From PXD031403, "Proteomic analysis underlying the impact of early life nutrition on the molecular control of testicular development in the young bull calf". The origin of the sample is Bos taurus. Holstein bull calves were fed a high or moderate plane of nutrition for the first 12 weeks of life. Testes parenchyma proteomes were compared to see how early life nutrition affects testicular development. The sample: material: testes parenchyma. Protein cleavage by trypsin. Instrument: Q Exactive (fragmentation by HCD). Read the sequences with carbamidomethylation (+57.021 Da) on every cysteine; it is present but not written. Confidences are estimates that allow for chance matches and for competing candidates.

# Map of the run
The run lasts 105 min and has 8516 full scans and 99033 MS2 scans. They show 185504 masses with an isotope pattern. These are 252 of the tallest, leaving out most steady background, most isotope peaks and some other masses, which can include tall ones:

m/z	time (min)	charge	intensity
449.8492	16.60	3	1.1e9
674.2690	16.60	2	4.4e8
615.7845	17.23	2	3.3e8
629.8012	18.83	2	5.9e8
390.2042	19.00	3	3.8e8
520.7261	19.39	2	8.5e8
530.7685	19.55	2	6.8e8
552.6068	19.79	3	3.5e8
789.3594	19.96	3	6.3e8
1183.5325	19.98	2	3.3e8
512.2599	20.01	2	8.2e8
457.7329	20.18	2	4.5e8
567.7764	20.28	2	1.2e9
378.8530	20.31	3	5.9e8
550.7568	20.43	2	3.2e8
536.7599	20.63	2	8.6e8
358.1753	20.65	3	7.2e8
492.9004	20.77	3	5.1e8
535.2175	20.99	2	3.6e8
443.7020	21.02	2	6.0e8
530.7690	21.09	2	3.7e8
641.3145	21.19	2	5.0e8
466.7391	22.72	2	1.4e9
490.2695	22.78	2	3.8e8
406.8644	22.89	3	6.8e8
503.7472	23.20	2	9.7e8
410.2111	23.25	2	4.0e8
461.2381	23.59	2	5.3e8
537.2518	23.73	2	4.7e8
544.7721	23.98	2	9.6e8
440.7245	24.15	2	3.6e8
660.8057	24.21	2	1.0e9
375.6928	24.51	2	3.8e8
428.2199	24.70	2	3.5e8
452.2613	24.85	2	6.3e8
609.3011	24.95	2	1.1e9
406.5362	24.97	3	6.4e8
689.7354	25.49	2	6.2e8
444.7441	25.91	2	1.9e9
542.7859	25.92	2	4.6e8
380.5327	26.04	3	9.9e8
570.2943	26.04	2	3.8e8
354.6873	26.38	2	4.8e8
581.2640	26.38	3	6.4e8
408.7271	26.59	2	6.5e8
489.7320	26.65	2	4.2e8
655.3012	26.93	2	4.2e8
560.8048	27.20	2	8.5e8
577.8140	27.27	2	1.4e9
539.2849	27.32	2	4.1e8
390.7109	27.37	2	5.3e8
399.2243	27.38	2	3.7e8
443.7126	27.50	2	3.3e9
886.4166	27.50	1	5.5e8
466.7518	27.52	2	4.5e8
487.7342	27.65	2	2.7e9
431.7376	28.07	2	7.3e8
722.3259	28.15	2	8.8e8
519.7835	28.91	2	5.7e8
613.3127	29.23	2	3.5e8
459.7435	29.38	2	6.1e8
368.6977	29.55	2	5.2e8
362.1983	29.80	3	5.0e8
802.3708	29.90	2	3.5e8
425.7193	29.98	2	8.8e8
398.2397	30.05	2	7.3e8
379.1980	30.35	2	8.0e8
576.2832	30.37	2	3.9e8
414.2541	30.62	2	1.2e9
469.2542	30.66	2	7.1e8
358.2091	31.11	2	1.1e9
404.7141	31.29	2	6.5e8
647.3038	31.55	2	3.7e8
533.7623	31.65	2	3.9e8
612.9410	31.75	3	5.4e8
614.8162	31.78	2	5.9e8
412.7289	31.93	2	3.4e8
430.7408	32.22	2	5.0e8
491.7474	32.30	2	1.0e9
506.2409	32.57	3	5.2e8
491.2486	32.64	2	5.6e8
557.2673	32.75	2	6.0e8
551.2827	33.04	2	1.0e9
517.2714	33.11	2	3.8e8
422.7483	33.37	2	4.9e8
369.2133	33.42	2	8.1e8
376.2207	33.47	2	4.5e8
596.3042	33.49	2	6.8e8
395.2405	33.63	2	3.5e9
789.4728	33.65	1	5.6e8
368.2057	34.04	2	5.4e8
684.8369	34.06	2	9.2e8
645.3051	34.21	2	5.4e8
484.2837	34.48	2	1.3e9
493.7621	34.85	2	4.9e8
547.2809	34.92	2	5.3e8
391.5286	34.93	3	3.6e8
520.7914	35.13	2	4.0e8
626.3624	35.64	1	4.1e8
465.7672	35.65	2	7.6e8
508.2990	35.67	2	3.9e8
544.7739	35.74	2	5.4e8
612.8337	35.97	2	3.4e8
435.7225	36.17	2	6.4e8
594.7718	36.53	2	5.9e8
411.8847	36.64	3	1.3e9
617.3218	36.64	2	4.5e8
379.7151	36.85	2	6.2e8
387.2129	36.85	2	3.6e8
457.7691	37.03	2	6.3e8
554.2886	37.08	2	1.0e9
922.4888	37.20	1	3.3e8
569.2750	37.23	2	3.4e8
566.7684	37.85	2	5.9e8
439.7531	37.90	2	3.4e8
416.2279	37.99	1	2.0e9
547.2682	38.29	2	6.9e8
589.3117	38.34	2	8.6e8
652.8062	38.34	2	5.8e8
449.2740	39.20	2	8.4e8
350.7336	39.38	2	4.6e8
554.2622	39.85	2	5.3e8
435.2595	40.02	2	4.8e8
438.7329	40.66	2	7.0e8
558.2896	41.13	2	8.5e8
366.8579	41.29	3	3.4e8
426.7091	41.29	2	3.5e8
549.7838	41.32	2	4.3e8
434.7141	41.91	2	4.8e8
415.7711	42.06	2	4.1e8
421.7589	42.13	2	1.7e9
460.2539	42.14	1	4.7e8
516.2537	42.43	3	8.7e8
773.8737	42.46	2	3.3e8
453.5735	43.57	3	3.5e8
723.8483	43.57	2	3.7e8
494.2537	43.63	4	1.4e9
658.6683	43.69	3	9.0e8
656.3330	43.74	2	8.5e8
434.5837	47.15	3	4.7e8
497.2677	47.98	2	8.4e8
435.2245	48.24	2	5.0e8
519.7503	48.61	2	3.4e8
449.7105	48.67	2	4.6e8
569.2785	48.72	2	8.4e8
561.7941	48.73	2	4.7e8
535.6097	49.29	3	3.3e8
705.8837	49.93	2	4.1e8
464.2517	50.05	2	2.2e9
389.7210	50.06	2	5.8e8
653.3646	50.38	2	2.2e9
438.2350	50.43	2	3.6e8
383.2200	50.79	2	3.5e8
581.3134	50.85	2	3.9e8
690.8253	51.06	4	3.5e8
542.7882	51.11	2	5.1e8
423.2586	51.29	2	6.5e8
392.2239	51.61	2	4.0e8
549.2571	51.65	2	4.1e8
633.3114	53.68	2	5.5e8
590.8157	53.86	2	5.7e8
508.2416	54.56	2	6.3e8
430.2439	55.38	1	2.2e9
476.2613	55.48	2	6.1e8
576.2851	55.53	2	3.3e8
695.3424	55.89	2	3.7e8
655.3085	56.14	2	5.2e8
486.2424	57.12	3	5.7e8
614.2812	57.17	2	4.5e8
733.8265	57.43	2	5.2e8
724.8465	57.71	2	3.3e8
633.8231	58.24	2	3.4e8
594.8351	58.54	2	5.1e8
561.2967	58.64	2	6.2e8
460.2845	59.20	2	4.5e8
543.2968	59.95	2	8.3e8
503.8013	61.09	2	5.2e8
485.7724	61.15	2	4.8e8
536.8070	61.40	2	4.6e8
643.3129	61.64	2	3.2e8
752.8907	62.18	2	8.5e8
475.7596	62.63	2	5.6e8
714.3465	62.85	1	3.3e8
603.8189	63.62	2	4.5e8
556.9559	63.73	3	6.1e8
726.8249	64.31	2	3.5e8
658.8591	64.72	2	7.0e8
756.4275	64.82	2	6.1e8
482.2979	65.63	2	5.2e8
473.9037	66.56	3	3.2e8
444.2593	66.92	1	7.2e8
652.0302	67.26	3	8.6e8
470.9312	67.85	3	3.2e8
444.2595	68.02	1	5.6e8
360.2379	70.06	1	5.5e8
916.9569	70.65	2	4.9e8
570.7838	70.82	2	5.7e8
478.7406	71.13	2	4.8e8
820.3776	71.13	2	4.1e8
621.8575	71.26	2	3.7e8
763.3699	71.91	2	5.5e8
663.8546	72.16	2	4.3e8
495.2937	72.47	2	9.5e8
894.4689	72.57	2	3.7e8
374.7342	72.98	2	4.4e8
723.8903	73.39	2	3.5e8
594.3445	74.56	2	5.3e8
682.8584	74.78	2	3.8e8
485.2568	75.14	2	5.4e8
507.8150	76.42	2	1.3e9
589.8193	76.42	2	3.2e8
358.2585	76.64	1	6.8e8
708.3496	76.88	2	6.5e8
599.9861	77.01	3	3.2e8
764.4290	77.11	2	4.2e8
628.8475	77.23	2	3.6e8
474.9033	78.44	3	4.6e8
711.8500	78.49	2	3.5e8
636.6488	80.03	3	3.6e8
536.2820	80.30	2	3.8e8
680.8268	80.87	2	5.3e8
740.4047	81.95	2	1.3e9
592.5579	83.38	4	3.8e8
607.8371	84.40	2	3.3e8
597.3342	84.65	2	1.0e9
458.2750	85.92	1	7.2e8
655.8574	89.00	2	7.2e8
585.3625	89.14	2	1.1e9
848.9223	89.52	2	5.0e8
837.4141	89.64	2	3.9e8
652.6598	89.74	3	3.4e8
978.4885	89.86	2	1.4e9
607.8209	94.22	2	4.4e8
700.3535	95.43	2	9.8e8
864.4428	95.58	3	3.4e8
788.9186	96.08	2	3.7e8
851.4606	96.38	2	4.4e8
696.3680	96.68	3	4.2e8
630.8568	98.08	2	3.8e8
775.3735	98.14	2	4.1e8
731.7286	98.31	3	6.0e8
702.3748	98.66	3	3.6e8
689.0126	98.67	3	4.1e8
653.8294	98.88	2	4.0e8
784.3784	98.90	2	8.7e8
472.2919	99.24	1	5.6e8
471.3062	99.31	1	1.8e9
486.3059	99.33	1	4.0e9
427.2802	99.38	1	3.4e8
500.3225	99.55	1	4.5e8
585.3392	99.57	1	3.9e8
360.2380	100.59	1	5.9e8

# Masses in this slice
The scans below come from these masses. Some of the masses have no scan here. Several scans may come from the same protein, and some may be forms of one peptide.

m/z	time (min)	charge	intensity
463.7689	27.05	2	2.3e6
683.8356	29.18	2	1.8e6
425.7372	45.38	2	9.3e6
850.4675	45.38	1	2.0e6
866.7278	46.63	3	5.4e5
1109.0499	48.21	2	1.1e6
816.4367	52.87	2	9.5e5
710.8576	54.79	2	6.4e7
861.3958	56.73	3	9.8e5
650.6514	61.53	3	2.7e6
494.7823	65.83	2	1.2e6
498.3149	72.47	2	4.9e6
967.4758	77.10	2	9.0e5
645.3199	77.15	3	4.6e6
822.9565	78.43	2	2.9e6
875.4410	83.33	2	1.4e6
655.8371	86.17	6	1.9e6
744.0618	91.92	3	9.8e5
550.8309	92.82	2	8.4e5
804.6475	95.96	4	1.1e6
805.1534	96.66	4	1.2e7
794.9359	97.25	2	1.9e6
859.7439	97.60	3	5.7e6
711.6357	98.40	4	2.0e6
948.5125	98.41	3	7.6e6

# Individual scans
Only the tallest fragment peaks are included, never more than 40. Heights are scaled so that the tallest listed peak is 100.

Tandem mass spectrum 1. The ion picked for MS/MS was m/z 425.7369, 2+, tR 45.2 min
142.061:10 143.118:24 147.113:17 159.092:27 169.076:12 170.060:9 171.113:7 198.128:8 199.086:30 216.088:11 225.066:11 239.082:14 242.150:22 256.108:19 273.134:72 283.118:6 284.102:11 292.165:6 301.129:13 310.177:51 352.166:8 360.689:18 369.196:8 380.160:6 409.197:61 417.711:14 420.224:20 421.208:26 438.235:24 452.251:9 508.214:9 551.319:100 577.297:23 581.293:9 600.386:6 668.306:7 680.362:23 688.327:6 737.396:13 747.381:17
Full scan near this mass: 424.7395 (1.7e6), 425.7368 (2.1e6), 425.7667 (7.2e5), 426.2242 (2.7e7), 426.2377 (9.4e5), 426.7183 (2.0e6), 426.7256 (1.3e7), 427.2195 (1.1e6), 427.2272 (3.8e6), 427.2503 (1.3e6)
Assignment: LGEIQYK
Chance of being right: 0.99
Source protein: Teneurin-1 (TENM1, G5E5W9)
What each peak is:
ion	m/z
y1	147.11
y2	310.18
y3	438.24
y4	551.32
y5	680.36
y6++	369.20
b2	171.11
y2-H2O	292.17
y3-H2O	420.22
y3-NH3	421.21
a2	143.12

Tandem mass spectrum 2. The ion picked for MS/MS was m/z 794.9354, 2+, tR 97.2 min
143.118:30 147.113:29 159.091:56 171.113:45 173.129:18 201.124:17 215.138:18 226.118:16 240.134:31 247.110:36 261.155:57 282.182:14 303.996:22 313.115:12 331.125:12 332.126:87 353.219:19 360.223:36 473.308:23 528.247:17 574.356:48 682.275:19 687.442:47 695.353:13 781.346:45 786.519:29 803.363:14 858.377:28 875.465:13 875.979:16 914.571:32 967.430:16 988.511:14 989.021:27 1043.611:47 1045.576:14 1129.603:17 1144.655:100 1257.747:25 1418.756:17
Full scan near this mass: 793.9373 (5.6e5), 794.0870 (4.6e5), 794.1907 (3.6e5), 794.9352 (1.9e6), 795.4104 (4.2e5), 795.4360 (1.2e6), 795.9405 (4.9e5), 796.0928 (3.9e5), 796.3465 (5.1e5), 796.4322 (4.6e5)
Assignment: unknown

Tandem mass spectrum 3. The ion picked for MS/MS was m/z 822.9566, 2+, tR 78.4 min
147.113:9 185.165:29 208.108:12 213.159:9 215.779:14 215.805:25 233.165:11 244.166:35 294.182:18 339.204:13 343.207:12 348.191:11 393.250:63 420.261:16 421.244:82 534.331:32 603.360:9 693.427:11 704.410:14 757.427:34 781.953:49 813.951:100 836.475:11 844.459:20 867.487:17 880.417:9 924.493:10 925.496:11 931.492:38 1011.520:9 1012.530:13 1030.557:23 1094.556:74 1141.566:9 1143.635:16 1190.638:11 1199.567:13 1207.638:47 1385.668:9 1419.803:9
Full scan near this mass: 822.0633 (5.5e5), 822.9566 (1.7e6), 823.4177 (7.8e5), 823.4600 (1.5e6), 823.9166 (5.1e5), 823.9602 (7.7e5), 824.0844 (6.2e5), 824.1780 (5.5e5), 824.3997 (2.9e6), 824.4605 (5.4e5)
Assignment: QPLVIYSSPGVM[Oxidation]LPK
Chance of being right: 0.99
Source protein: Carnitine O-acetyltransferase (CRAT, Q08DN5)
What each peak is:
ion	m/z
y1	147.11
y2	244.17
y7	757.43
y8	844.46
y9	931.49
y10	1094.56
y11	1207.64
y13	1419.80
b3	339.20
y7-CH4SO	693.43
y10-CH4SO	1030.56
y11-CH4SO	1143.64
b2-H2O	208.11
b4-H2O	420.26
b4-NH3	421.24
b5-NH3	534.33
parent-H2O++	813.95
int LV-CO	185.17
int LV	213.16

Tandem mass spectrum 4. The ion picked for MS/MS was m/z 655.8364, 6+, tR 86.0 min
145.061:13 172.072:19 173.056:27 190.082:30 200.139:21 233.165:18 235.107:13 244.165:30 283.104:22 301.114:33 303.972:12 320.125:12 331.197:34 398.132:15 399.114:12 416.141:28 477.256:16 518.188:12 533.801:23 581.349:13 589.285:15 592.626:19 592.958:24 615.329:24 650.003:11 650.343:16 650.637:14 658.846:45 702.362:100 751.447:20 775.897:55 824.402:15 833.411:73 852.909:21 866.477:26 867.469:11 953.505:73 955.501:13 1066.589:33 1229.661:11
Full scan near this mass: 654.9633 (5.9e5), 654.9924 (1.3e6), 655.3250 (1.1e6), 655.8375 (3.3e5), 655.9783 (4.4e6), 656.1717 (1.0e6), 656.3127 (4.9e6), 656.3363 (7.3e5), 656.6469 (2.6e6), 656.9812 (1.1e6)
Assignment: NIQVDSPYEISRGPDELHYTYLDTFGRPVIVAHK
Chance of being right: 0.60
Source protein: Dolichyl-diphosphooligosaccharide--protein glycosyltransferase subunit 1 (RPN1, A0AAA9TFB6), if the peptide is right
What each peak is:
ion	m/z
a2	200.14

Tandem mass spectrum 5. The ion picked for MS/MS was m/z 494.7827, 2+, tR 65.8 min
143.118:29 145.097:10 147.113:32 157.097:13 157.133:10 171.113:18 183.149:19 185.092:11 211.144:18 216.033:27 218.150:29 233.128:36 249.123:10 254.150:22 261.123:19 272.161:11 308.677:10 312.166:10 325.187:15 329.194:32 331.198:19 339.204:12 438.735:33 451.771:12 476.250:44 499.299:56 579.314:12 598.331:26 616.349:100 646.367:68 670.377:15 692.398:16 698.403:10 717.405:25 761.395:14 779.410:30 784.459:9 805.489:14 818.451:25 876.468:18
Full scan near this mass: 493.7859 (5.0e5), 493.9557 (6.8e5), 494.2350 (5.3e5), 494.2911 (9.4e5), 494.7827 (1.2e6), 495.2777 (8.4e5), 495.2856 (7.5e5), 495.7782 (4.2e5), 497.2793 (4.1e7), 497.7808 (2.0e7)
Assignment: GITAFGIPGR
Chance of being right: 0.99
Source protein: GZMA protein (GZMA, A5PK33)
What each peak is:
ion	m/z
y3	329.19
y5	499.30
y6	646.37
y7	717.41
y8	818.45
b2	171.11
b3	272.16
y3-NH3	312.17
b3-H2O	254.15
b4-H2O	325.19
a2	143.12

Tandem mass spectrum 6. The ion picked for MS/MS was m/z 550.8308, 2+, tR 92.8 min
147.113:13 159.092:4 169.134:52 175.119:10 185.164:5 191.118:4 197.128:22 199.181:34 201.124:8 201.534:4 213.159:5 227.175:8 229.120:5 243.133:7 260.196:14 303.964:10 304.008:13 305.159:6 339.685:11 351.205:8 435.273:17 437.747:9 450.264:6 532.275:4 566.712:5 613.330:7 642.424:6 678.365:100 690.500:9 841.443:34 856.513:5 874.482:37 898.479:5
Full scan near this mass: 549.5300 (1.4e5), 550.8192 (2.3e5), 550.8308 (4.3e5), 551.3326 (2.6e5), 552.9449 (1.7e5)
Assignment: LIPVPMVGFK
Chance of being right: 0.75
Source protein: 54 kDa nucleoporin (NUP54, A0AAA9TE19), if the peptide is right
What each peak is:
ion	m/z
y1	147.11
y3	351.21
y6	678.37
y6++	339.69
y8	874.48
y8++	437.75
b2	227.18
a2	199.18
int PV-CO	169.13
int PV	197.13

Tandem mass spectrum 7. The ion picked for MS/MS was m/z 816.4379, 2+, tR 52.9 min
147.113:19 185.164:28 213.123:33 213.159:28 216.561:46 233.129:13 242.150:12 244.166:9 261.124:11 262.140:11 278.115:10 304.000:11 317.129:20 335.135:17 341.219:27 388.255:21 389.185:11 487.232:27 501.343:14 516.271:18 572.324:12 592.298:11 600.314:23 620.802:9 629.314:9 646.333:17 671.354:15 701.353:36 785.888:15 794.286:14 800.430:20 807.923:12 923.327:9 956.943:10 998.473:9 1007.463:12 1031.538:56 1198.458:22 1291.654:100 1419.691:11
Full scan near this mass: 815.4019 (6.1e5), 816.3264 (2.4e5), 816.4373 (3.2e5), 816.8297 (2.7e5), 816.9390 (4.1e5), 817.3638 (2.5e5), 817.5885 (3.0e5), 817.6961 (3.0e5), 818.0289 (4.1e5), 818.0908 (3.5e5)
Assignment: VLQPYPTQITQSEK
Chance of being right: 0.75
Source protein: Dolichyl-diphosphooligosaccharide--protein glycosyltransferase subunit 1 (RPN1, A0AAA9TFB6), if the peptide is right
What each peak is:
ion	m/z
y1	147.11
y5	592.30
y9	1031.54
y9++	516.27
y11	1291.65
y11++	646.33
y12	1419.69
b2	213.16
b3	341.22
y12-H2O++	701.35
a2	185.16
parent-NH3++	807.92
int PY-CO	233.13
int LQ	242.15
int PY	261.12
int QPY	389.19

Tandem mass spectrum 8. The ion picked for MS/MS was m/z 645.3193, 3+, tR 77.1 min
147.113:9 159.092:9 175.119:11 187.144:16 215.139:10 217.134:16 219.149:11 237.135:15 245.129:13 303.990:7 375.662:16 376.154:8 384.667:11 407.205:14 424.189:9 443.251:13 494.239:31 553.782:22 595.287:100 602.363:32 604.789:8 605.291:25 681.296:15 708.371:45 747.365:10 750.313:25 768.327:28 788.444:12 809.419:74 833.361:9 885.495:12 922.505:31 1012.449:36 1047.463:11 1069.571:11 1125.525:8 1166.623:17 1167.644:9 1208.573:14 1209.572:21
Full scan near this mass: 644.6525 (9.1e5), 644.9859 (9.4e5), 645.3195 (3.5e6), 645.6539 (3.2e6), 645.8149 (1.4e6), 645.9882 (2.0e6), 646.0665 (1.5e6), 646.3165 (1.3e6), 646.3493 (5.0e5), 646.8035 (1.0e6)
Assignment: VHSENNSPFLTITSMTR
Chance of being right: 0.99
Source protein: Dolichyl-diphosphooligosaccharide--protein glycosyltransferase subunit 1 (RPN1, A0AAA9TFB6)
What each peak is:
ion	m/z
y1	175.12
y3	407.21
y4	494.24
y5	595.29
y6	708.37
y7	809.42
y8	922.51
y9	1069.57
y10	1166.62
b2	237.14
b6	681.30
b7	768.33
b7++	384.67
b9	1012.45
b10	1125.53
b7-H2O	750.31
b7-H2O++	375.66
b7-NH3++	376.15
b8-H2O++	424.19
b11-H2O	1208.57
b11-H2O++	604.79
int LT-CO	187.14
int LT	215.14
int PF-CO	217.13
int PF	245.13
Another precursor seems to contribute: ASYGHSMVVDPWGTVVAR/3 at m/z 644.65, with y6 602.36, y7 788.44, b8 833.36, y8 885.50, b10 1047.46

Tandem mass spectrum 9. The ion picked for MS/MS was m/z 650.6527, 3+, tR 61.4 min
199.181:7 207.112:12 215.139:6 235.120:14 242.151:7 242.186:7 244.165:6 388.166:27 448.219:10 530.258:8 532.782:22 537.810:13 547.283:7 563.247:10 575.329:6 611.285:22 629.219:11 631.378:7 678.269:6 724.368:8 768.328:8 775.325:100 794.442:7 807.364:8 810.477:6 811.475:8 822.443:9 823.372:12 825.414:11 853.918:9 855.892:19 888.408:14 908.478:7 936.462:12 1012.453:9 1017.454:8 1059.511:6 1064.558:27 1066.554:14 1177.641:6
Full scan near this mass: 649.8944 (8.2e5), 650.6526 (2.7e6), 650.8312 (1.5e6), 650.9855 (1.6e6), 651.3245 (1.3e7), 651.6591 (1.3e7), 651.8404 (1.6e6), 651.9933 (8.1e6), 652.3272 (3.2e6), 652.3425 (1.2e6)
Relative to scan 8, this peptide measures about 16.00 Da heavier. The peaks in common include that scan's b7 and b9. Shifted by that mass: scan 8's y5 to 611.29, y6 to 724.37, y7 to 825.41.
Assignment: VHSENNSPFLTITSM[Oxidation]TR
Chance of being right: 0.90
Source protein: Dolichyl-diphosphooligosaccharide--protein glycosyltransferase subunit 1 (RPN1, A0AAA9TFB6)
What each peak is:
ion	m/z
y5	611.29
y6	724.37
y7	825.41
b7	768.33
b9	1012.45
b16++	888.41
y5-CH4SO	547.28
Another precursor seems to contribute: IKPHLMSQELPDDWDK/3 at m/z 651.33, with b2 242.19, y3 448.22, y4 563.25, y5 678.27, y6 775.33, y8 1017.45, b9 1064.56, b10 1177.64

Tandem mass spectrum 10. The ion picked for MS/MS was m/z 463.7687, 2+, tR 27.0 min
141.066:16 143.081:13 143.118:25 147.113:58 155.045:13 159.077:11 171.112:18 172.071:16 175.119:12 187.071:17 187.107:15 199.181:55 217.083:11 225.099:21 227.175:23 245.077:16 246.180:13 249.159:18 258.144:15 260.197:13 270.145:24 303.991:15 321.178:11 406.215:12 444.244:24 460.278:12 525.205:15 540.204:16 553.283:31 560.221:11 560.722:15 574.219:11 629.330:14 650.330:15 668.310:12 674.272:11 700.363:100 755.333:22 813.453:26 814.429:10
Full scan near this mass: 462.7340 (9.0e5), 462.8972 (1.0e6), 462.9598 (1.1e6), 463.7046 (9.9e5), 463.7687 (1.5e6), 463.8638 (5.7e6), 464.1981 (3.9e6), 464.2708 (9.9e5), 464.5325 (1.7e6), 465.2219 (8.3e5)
Assignment: ILAANPEAK
Chance of being right: 0.99
Source protein: SUN domain containing ossification factor (SUCO, A0A3Q1MP74)
What each peak is:
ion	m/z
y1	147.11
y4	444.24
y6	629.33
y7	700.36
y8	813.45
b2	227.18
a2	199.18

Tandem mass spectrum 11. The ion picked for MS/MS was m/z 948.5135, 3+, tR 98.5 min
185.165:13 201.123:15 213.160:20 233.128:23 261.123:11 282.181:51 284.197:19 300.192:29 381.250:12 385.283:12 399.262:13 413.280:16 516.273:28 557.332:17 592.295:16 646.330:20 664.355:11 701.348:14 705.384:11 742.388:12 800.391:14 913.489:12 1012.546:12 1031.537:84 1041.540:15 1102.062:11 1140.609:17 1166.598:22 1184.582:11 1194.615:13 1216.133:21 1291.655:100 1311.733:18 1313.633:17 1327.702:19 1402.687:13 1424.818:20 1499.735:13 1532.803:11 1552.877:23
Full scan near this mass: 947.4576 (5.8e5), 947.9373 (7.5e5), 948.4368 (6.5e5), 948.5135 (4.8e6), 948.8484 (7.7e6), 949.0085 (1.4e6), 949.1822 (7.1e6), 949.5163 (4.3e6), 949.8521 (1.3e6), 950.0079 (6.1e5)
Assignment: ISVIVEAVYTHVLQPYPTQITQSEK
Chance of being right: 0.99
Source protein: Dolichyl-diphosphooligosaccharide--protein glycosyltransferase subunit 1 (RPN1, A0AAA9TFB6)
What each peak is:
ion	m/z
y5	592.30
y6	705.38
y9	1031.54
y9++	516.27
y10	1194.62
y11	1291.66
y11++	646.33
y13	1532.80
y20++	1166.60
y21++	1216.13
b2	201.12
b3	300.19
b4	413.28
b12	1311.73
b13	1424.82
b14	1552.88
y12-NH3	1402.69
y12-H2O++	701.35
b3-H2O	282.18
a4	385.28
int VI-CO	185.17
int VI	213.16
int PY-CO	233.13
int PY	261.12
int SVIV	399.26

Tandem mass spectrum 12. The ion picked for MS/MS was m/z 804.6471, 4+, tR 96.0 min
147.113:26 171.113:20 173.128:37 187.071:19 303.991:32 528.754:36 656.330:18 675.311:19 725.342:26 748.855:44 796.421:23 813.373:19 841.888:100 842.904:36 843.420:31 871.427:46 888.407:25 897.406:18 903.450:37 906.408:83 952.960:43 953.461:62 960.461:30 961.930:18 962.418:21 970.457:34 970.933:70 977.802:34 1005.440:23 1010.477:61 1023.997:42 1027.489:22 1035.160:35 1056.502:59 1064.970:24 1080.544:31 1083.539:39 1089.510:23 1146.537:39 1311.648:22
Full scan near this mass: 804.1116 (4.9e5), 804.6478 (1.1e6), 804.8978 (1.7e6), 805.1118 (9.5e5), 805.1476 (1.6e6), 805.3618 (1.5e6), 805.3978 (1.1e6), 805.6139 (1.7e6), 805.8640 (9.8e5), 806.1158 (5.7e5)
Assignment: LGNPTRSEDLLDYGPFRDIPAYSQDTFK
Chance of being right: 0.90
Source protein: Dolichyl-diphosphooligosaccharide--protein glycosyltransferase subunit 1 (RPN1, A0AAA9TFB6)
What each peak is:
ion	m/z
y1	147.11
y6	725.34
y7	888.41
y9	1056.50
y9++	528.75
y15++	871.43
y16++	952.96
y17++	1010.48
y25+++	977.80
b2	171.11
b9	970.46
b10	1083.54
b12	1311.65
b12++	656.33
b18++	1024.00
b19++	1080.54
y16++ M+1	953.46

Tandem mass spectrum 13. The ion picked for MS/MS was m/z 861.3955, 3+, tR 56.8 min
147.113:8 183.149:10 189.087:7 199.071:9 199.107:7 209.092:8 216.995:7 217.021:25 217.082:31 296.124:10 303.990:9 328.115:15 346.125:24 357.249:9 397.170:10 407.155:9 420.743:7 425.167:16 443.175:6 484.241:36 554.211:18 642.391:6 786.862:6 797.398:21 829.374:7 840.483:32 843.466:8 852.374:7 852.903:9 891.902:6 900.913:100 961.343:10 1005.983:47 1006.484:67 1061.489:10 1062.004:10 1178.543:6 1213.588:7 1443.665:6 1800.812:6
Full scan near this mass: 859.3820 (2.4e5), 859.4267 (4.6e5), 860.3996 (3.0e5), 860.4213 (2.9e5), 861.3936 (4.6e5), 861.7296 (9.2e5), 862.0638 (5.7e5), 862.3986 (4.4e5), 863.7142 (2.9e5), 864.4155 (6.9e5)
Assignment: EPSEEPLPMETEEEDPKEEPIK
Chance of being right: 0.99
Source protein: Transcription elongation regulator 1 (TCERG1, A0A3Q1NC33)
What each peak is:
ion	m/z
y1	147.11
y3	357.25
y7	840.48
y7++	420.74
y10	1213.59
y12	1443.67
y13++	786.86
y14++	852.37
y15	1800.81
y15++	900.91
y17++	1005.98
y20++	1178.54
b4	443.18
y15-H2O++	891.90
y18-H2O++	1061.49
y18-NH3++	1062.00
b2-H2O	209.09
b3-H2O	296.12
b4-H2O	425.17
b5-H2O	554.21
a2	199.11
int SE-CO	189.09
int SE-H2O	199.07
int SE	217.08
int SEE-H2O	328.12
int SEE	346.13
int PKEE	484.24
y17++ M+1	1006.48

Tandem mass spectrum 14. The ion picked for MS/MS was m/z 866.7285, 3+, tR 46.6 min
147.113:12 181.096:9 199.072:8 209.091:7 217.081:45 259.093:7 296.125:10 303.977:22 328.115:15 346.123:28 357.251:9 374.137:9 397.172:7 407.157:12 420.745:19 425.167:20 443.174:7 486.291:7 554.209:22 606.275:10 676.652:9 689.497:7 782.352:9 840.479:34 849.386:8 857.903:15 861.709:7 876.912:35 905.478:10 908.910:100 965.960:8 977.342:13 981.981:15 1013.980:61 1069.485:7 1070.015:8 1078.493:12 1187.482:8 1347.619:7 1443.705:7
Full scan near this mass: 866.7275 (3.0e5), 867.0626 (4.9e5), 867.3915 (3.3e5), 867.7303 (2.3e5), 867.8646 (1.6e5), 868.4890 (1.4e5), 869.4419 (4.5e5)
Compared with scan 13, this peptide measures about 16.00 Da heavier. Shared peaks include that scan's b4, y1, y3, y7 and y7++. Moved by the same mass, divided by the ion's charge: that scan's y15++ to 908.91, y17++ to 1013.98.
Assignment: EPSEEPLPM[Oxidation]ETEEEDPKEEPIK
Chance of being right: 0.90
Source protein: Transcription elongation regulator 1 (TCERG1, A0A3Q1NC33)
What each peak is:
ion	m/z
y1	147.11
y3	357.25
y4	486.29
y7	840.48
y7++	420.75
y12	1443.71
y15++	908.91
y17++	1013.98
y18++	1078.49
b4	443.17
b7	782.35
y15-CH4SO++	876.91
y17-CH4SO++	981.98
y18-H2O++	1069.49
b2-H2O	209.09
b3-H2O	296.13
b4-H2O	425.17
b5-H2O	554.21
int SE-H2O	199.07
int SE	217.08
int EE	259.09
int SEE-H2O	328.12
int SEE	346.12
int PM[Oxidation]E	374.14

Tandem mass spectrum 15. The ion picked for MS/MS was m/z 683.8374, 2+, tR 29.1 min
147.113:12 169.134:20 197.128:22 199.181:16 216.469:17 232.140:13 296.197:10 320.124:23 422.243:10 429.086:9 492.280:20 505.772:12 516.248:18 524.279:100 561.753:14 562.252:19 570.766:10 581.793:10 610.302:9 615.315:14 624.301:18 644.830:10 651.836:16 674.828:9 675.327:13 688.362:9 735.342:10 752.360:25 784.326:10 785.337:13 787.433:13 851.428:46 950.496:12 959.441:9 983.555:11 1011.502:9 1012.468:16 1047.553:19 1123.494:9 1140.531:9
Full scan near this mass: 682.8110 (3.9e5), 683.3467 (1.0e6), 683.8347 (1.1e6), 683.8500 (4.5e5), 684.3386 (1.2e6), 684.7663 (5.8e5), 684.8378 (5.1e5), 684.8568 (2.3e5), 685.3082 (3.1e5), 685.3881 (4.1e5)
Assignment: not identified

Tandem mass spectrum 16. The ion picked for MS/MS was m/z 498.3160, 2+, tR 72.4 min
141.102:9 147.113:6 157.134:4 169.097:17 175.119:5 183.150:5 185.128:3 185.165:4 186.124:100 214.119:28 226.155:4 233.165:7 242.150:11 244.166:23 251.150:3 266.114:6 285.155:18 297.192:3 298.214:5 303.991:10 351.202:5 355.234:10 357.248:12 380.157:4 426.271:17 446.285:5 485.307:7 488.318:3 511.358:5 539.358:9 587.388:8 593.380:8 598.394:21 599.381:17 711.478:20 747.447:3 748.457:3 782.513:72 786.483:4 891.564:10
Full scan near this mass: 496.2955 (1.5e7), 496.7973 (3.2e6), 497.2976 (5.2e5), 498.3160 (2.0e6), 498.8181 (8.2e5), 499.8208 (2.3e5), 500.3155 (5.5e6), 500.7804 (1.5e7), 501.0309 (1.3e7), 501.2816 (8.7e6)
Assignment: NVAILQLPK
Chance of being right: 0.99
Source protein: GZMA protein (GZMA, A5PK33)
What each peak is:
ion	m/z
y1	147.11
y2	244.17
y3	357.25
y4	485.31
y5	598.39
y6	711.48
y7	782.51
b2	214.12
b3	285.16
y2-H2O	226.16
a2	186.12
int AI-CO	157.13
int AI	185.13
int LQ	242.15
int AIL	298.21
int ILQ	355.23
int AILQ	426.27

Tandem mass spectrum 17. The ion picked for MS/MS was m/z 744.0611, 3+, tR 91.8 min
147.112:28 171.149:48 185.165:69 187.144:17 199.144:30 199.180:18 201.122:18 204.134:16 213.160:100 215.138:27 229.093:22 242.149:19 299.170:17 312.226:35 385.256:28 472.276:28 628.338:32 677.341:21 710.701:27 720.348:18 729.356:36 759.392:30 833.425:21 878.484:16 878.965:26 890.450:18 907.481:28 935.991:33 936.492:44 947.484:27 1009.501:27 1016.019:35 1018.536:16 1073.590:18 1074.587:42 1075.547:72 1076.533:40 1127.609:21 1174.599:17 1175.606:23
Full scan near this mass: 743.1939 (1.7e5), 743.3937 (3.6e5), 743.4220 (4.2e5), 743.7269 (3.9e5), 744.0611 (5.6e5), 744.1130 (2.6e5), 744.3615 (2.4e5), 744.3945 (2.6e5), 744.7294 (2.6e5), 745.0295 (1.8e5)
Assignment: LVM[Oxidation]GGPQQLYHLDTYIPLR
Chance of being right: 0.90
Source protein: PIH1 domain-containing protein 1 (PIH1D1, Q0VCI6)
What each peak is:
ion	m/z
y3	385.26
y9	1127.61
y14++	878.97
y15++	907.48
y16++	935.99
y17++	1009.50
b2	213.16
b12++	677.34
a2	185.17
y16++ M+1	936.49

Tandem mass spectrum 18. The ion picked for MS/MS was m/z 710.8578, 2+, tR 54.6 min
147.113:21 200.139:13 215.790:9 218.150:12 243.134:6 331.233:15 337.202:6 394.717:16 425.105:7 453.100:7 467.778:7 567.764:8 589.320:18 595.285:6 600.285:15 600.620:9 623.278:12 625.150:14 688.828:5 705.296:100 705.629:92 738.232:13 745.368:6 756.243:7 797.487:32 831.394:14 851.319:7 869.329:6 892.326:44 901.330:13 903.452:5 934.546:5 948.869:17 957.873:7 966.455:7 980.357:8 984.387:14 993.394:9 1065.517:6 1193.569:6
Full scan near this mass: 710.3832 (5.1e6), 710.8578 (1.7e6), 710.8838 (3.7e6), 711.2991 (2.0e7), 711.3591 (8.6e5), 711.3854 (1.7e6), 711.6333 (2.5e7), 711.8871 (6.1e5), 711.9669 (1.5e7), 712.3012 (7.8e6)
Assignment: NIQVDSPYEISR
Chance of being right: 0.90
Source protein: Dolichyl-diphosphooligosaccharide--protein glycosyltransferase subunit 1 (RPN1, A0AAA9TFB6)
What each peak is:
ion	m/z
y8	966.46
y9	1065.52
y10	1193.57
a2	200.14

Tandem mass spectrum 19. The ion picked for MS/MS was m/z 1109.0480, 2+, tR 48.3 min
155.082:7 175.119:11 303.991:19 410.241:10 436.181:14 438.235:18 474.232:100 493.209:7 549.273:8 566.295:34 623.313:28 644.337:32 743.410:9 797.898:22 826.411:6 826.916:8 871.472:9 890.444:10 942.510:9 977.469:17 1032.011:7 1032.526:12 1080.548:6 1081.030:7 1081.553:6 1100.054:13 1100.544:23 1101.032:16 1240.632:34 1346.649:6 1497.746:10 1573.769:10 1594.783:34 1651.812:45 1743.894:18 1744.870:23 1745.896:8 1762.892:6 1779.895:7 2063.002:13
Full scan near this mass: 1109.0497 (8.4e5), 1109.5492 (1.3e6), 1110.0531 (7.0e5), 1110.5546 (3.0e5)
Assignment: GPP[Oxidation]GLQGPP[Oxidation]GSP[Oxidation]GQAGAVGIP[Oxidation]GER
Chance of being right: 0.70
Source protein: EMI domain containing 1 (EMID1, A0AAA9SKR0), if the peptide is right
What each peak is:
ion	m/z
y1	175.12
y4	474.23
y6	644.34
y7	743.41
y9	871.47
y10	942.51
y13	1240.63
y16	1497.75
y17	1594.78
y17++	797.90
y18	1651.81
y18++	826.41
y19	1779.90
y22	2063.00
y22++	1032.01
y23++	1080.55
b2	155.08
b5	438.24
b6	566.30
b7	623.31
b10	890.44
b11	977.47
b15	1346.65
b18	1573.77
b20	1743.89
b6-NH3	549.27
a5	410.24
parent-H2O++	1100.05
parent-NH3++	1100.54
y18++ M+1	826.92

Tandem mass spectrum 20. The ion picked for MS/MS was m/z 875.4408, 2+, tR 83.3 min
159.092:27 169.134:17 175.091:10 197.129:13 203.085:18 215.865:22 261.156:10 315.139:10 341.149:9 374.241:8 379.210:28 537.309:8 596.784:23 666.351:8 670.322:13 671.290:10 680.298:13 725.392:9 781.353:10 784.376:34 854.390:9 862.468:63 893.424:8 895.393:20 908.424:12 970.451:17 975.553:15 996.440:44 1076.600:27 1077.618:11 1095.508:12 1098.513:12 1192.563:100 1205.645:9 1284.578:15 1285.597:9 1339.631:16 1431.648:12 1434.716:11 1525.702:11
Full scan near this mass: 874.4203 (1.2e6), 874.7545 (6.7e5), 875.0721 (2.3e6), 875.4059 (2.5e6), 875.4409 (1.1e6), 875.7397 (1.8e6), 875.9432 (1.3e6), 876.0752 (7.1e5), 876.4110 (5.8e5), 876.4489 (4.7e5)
Assignment: AMIDNETLPVEYLGGK
Chance of being right: 0.99
Source protein: Carnitine O-acetyltransferase (CRAT, Q08DN5)
What each peak is:
ion	m/z
y3	261.16
y4	374.24
y5	537.31
y6	666.35
y8	862.47
y9	975.55
y10	1076.60
y11	1205.65
y13	1434.72
b2	203.09
a2	175.09

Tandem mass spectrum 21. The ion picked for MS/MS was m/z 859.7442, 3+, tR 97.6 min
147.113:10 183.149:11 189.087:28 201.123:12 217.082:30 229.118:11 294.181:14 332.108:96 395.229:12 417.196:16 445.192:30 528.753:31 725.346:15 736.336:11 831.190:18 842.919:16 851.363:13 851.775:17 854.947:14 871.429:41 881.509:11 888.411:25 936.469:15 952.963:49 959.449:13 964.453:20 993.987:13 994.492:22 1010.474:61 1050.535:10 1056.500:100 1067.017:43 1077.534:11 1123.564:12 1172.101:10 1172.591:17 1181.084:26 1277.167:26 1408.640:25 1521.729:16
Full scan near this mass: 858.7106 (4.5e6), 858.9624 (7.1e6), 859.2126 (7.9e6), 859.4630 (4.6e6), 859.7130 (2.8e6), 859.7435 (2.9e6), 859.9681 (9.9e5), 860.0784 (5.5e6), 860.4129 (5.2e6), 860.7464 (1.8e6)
Relative to scan 12, this peptide measures about 638.35 Da lighter. Recurring here: scan 12's y1, y6, y7, y9, y9++, y15++, y16++ and y17++. Shifted by that mass: that scan's b9 to 332.11 (b3 here), b10 to 445.19 (b4 here).
Assignment: SEDLLDYGPFRDIPAYSQDTFK
Chance of being right: 0.99
Source protein: Dolichyl-diphosphooligosaccharide--protein glycosyltransferase subunit 1 (RPN1, A0AAA9TFB6)
What each peak is:
ion	m/z
y1	147.11
y2	294.18
y3	395.23
y6	725.35
y7	888.41
y8	959.45
y9	1056.50
y9++	528.75
y14++	842.92
y15++	871.43
y16++	952.96
y17++	1010.47
y18++	1067.02
y19++	1123.56
b2	217.08
b3	332.11
b4	445.19
b12	1408.64
b13	1521.73
a2	189.09
a4	417.20
int DL-CO	201.12
int DL	229.12

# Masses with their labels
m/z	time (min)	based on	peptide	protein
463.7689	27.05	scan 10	ILAANPEAK	SUCO
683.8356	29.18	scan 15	unassigned	-
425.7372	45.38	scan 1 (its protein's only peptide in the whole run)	LGEIQYK	TENM1 (rests on one peptide)
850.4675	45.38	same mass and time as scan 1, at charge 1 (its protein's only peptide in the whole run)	LGEIQYK	TENM1 (rests on one peptide)
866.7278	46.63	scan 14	EPSEEPLPM[Oxidation]ETEEEDPKEEPIK	TCERG1
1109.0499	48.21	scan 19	GPP[Oxidation]GLQGPP[Oxidation]GSP[Oxidation]GQAGAVGIP[Oxidation]GER (uncertain)	EMID1, if the peptide is right
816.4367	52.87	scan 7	VLQPYPTQITQSEK (uncertain)	RPN1, if the peptide is right
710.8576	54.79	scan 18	NIQVDSPYEISR	RPN1
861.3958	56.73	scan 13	EPSEEPLPMETEEEDPKEEPIK	TCERG1
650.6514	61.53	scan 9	VHSENNSPFLTITSM[Oxidation]TR	RPN1
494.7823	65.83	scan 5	GITAFGIPGR	GZMA
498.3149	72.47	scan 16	NVAILQLPK	GZMA
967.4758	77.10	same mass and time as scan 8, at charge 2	VHSENNSPFLTITSMTR	RPN1
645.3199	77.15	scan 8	VHSENNSPFLTITSMTR	RPN1
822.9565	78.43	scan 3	QPLVIYSSPGVM[Oxidation]LPK	CRAT
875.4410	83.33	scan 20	AMIDNETLPVEYLGGK	CRAT
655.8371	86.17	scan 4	NIQVDSPYEISRGPDELHYTYLDTFGRPVIVAHK (uncertain)	RPN1, if the peptide is right
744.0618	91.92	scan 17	LVM[Oxidation]GGPQQLYHLDTYIPLR	PIH1D1
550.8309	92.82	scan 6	LIPVPMVGFK (uncertain)	NUP54, if the peptide is right
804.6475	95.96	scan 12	LGNPTRSEDLLDYGPFRDIPAYSQDTFK	RPN1
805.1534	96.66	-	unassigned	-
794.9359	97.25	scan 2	unassigned	-
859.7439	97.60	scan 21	SEDLLDYGPFRDIPAYSQDTFK	RPN1
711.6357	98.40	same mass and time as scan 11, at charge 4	ISVIVEAVYTHVLQPYPTQITQSEK	RPN1
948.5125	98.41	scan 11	ISVIVEAVYTHVLQPYPTQITQSEK	RPN1

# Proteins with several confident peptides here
- Scans 3 and 20: 2 peptides of Carnitine O-acetyltransferase (CRAT, Q08DN5). These scans cover residues 112-126 and 151-166 of its 626 residues.
- Scans 5 and 16: 2 peptides of GZMA protein (GZMA, A5PK33). These scans cover residues 126-134 and 221-230 of its 259 residues.
- Scans 8, 9, 11, 12, 18 and 21: 5 peptides of Dolichyl-diphosphooligosaccharide--protein glycosyltransferase subunit 1 (RPN1, A0AAA9TFB6). These scans cover residues 222-246, 283-327 and 475-486 of its 702 residues. Scans 4 and 7 may belong here too.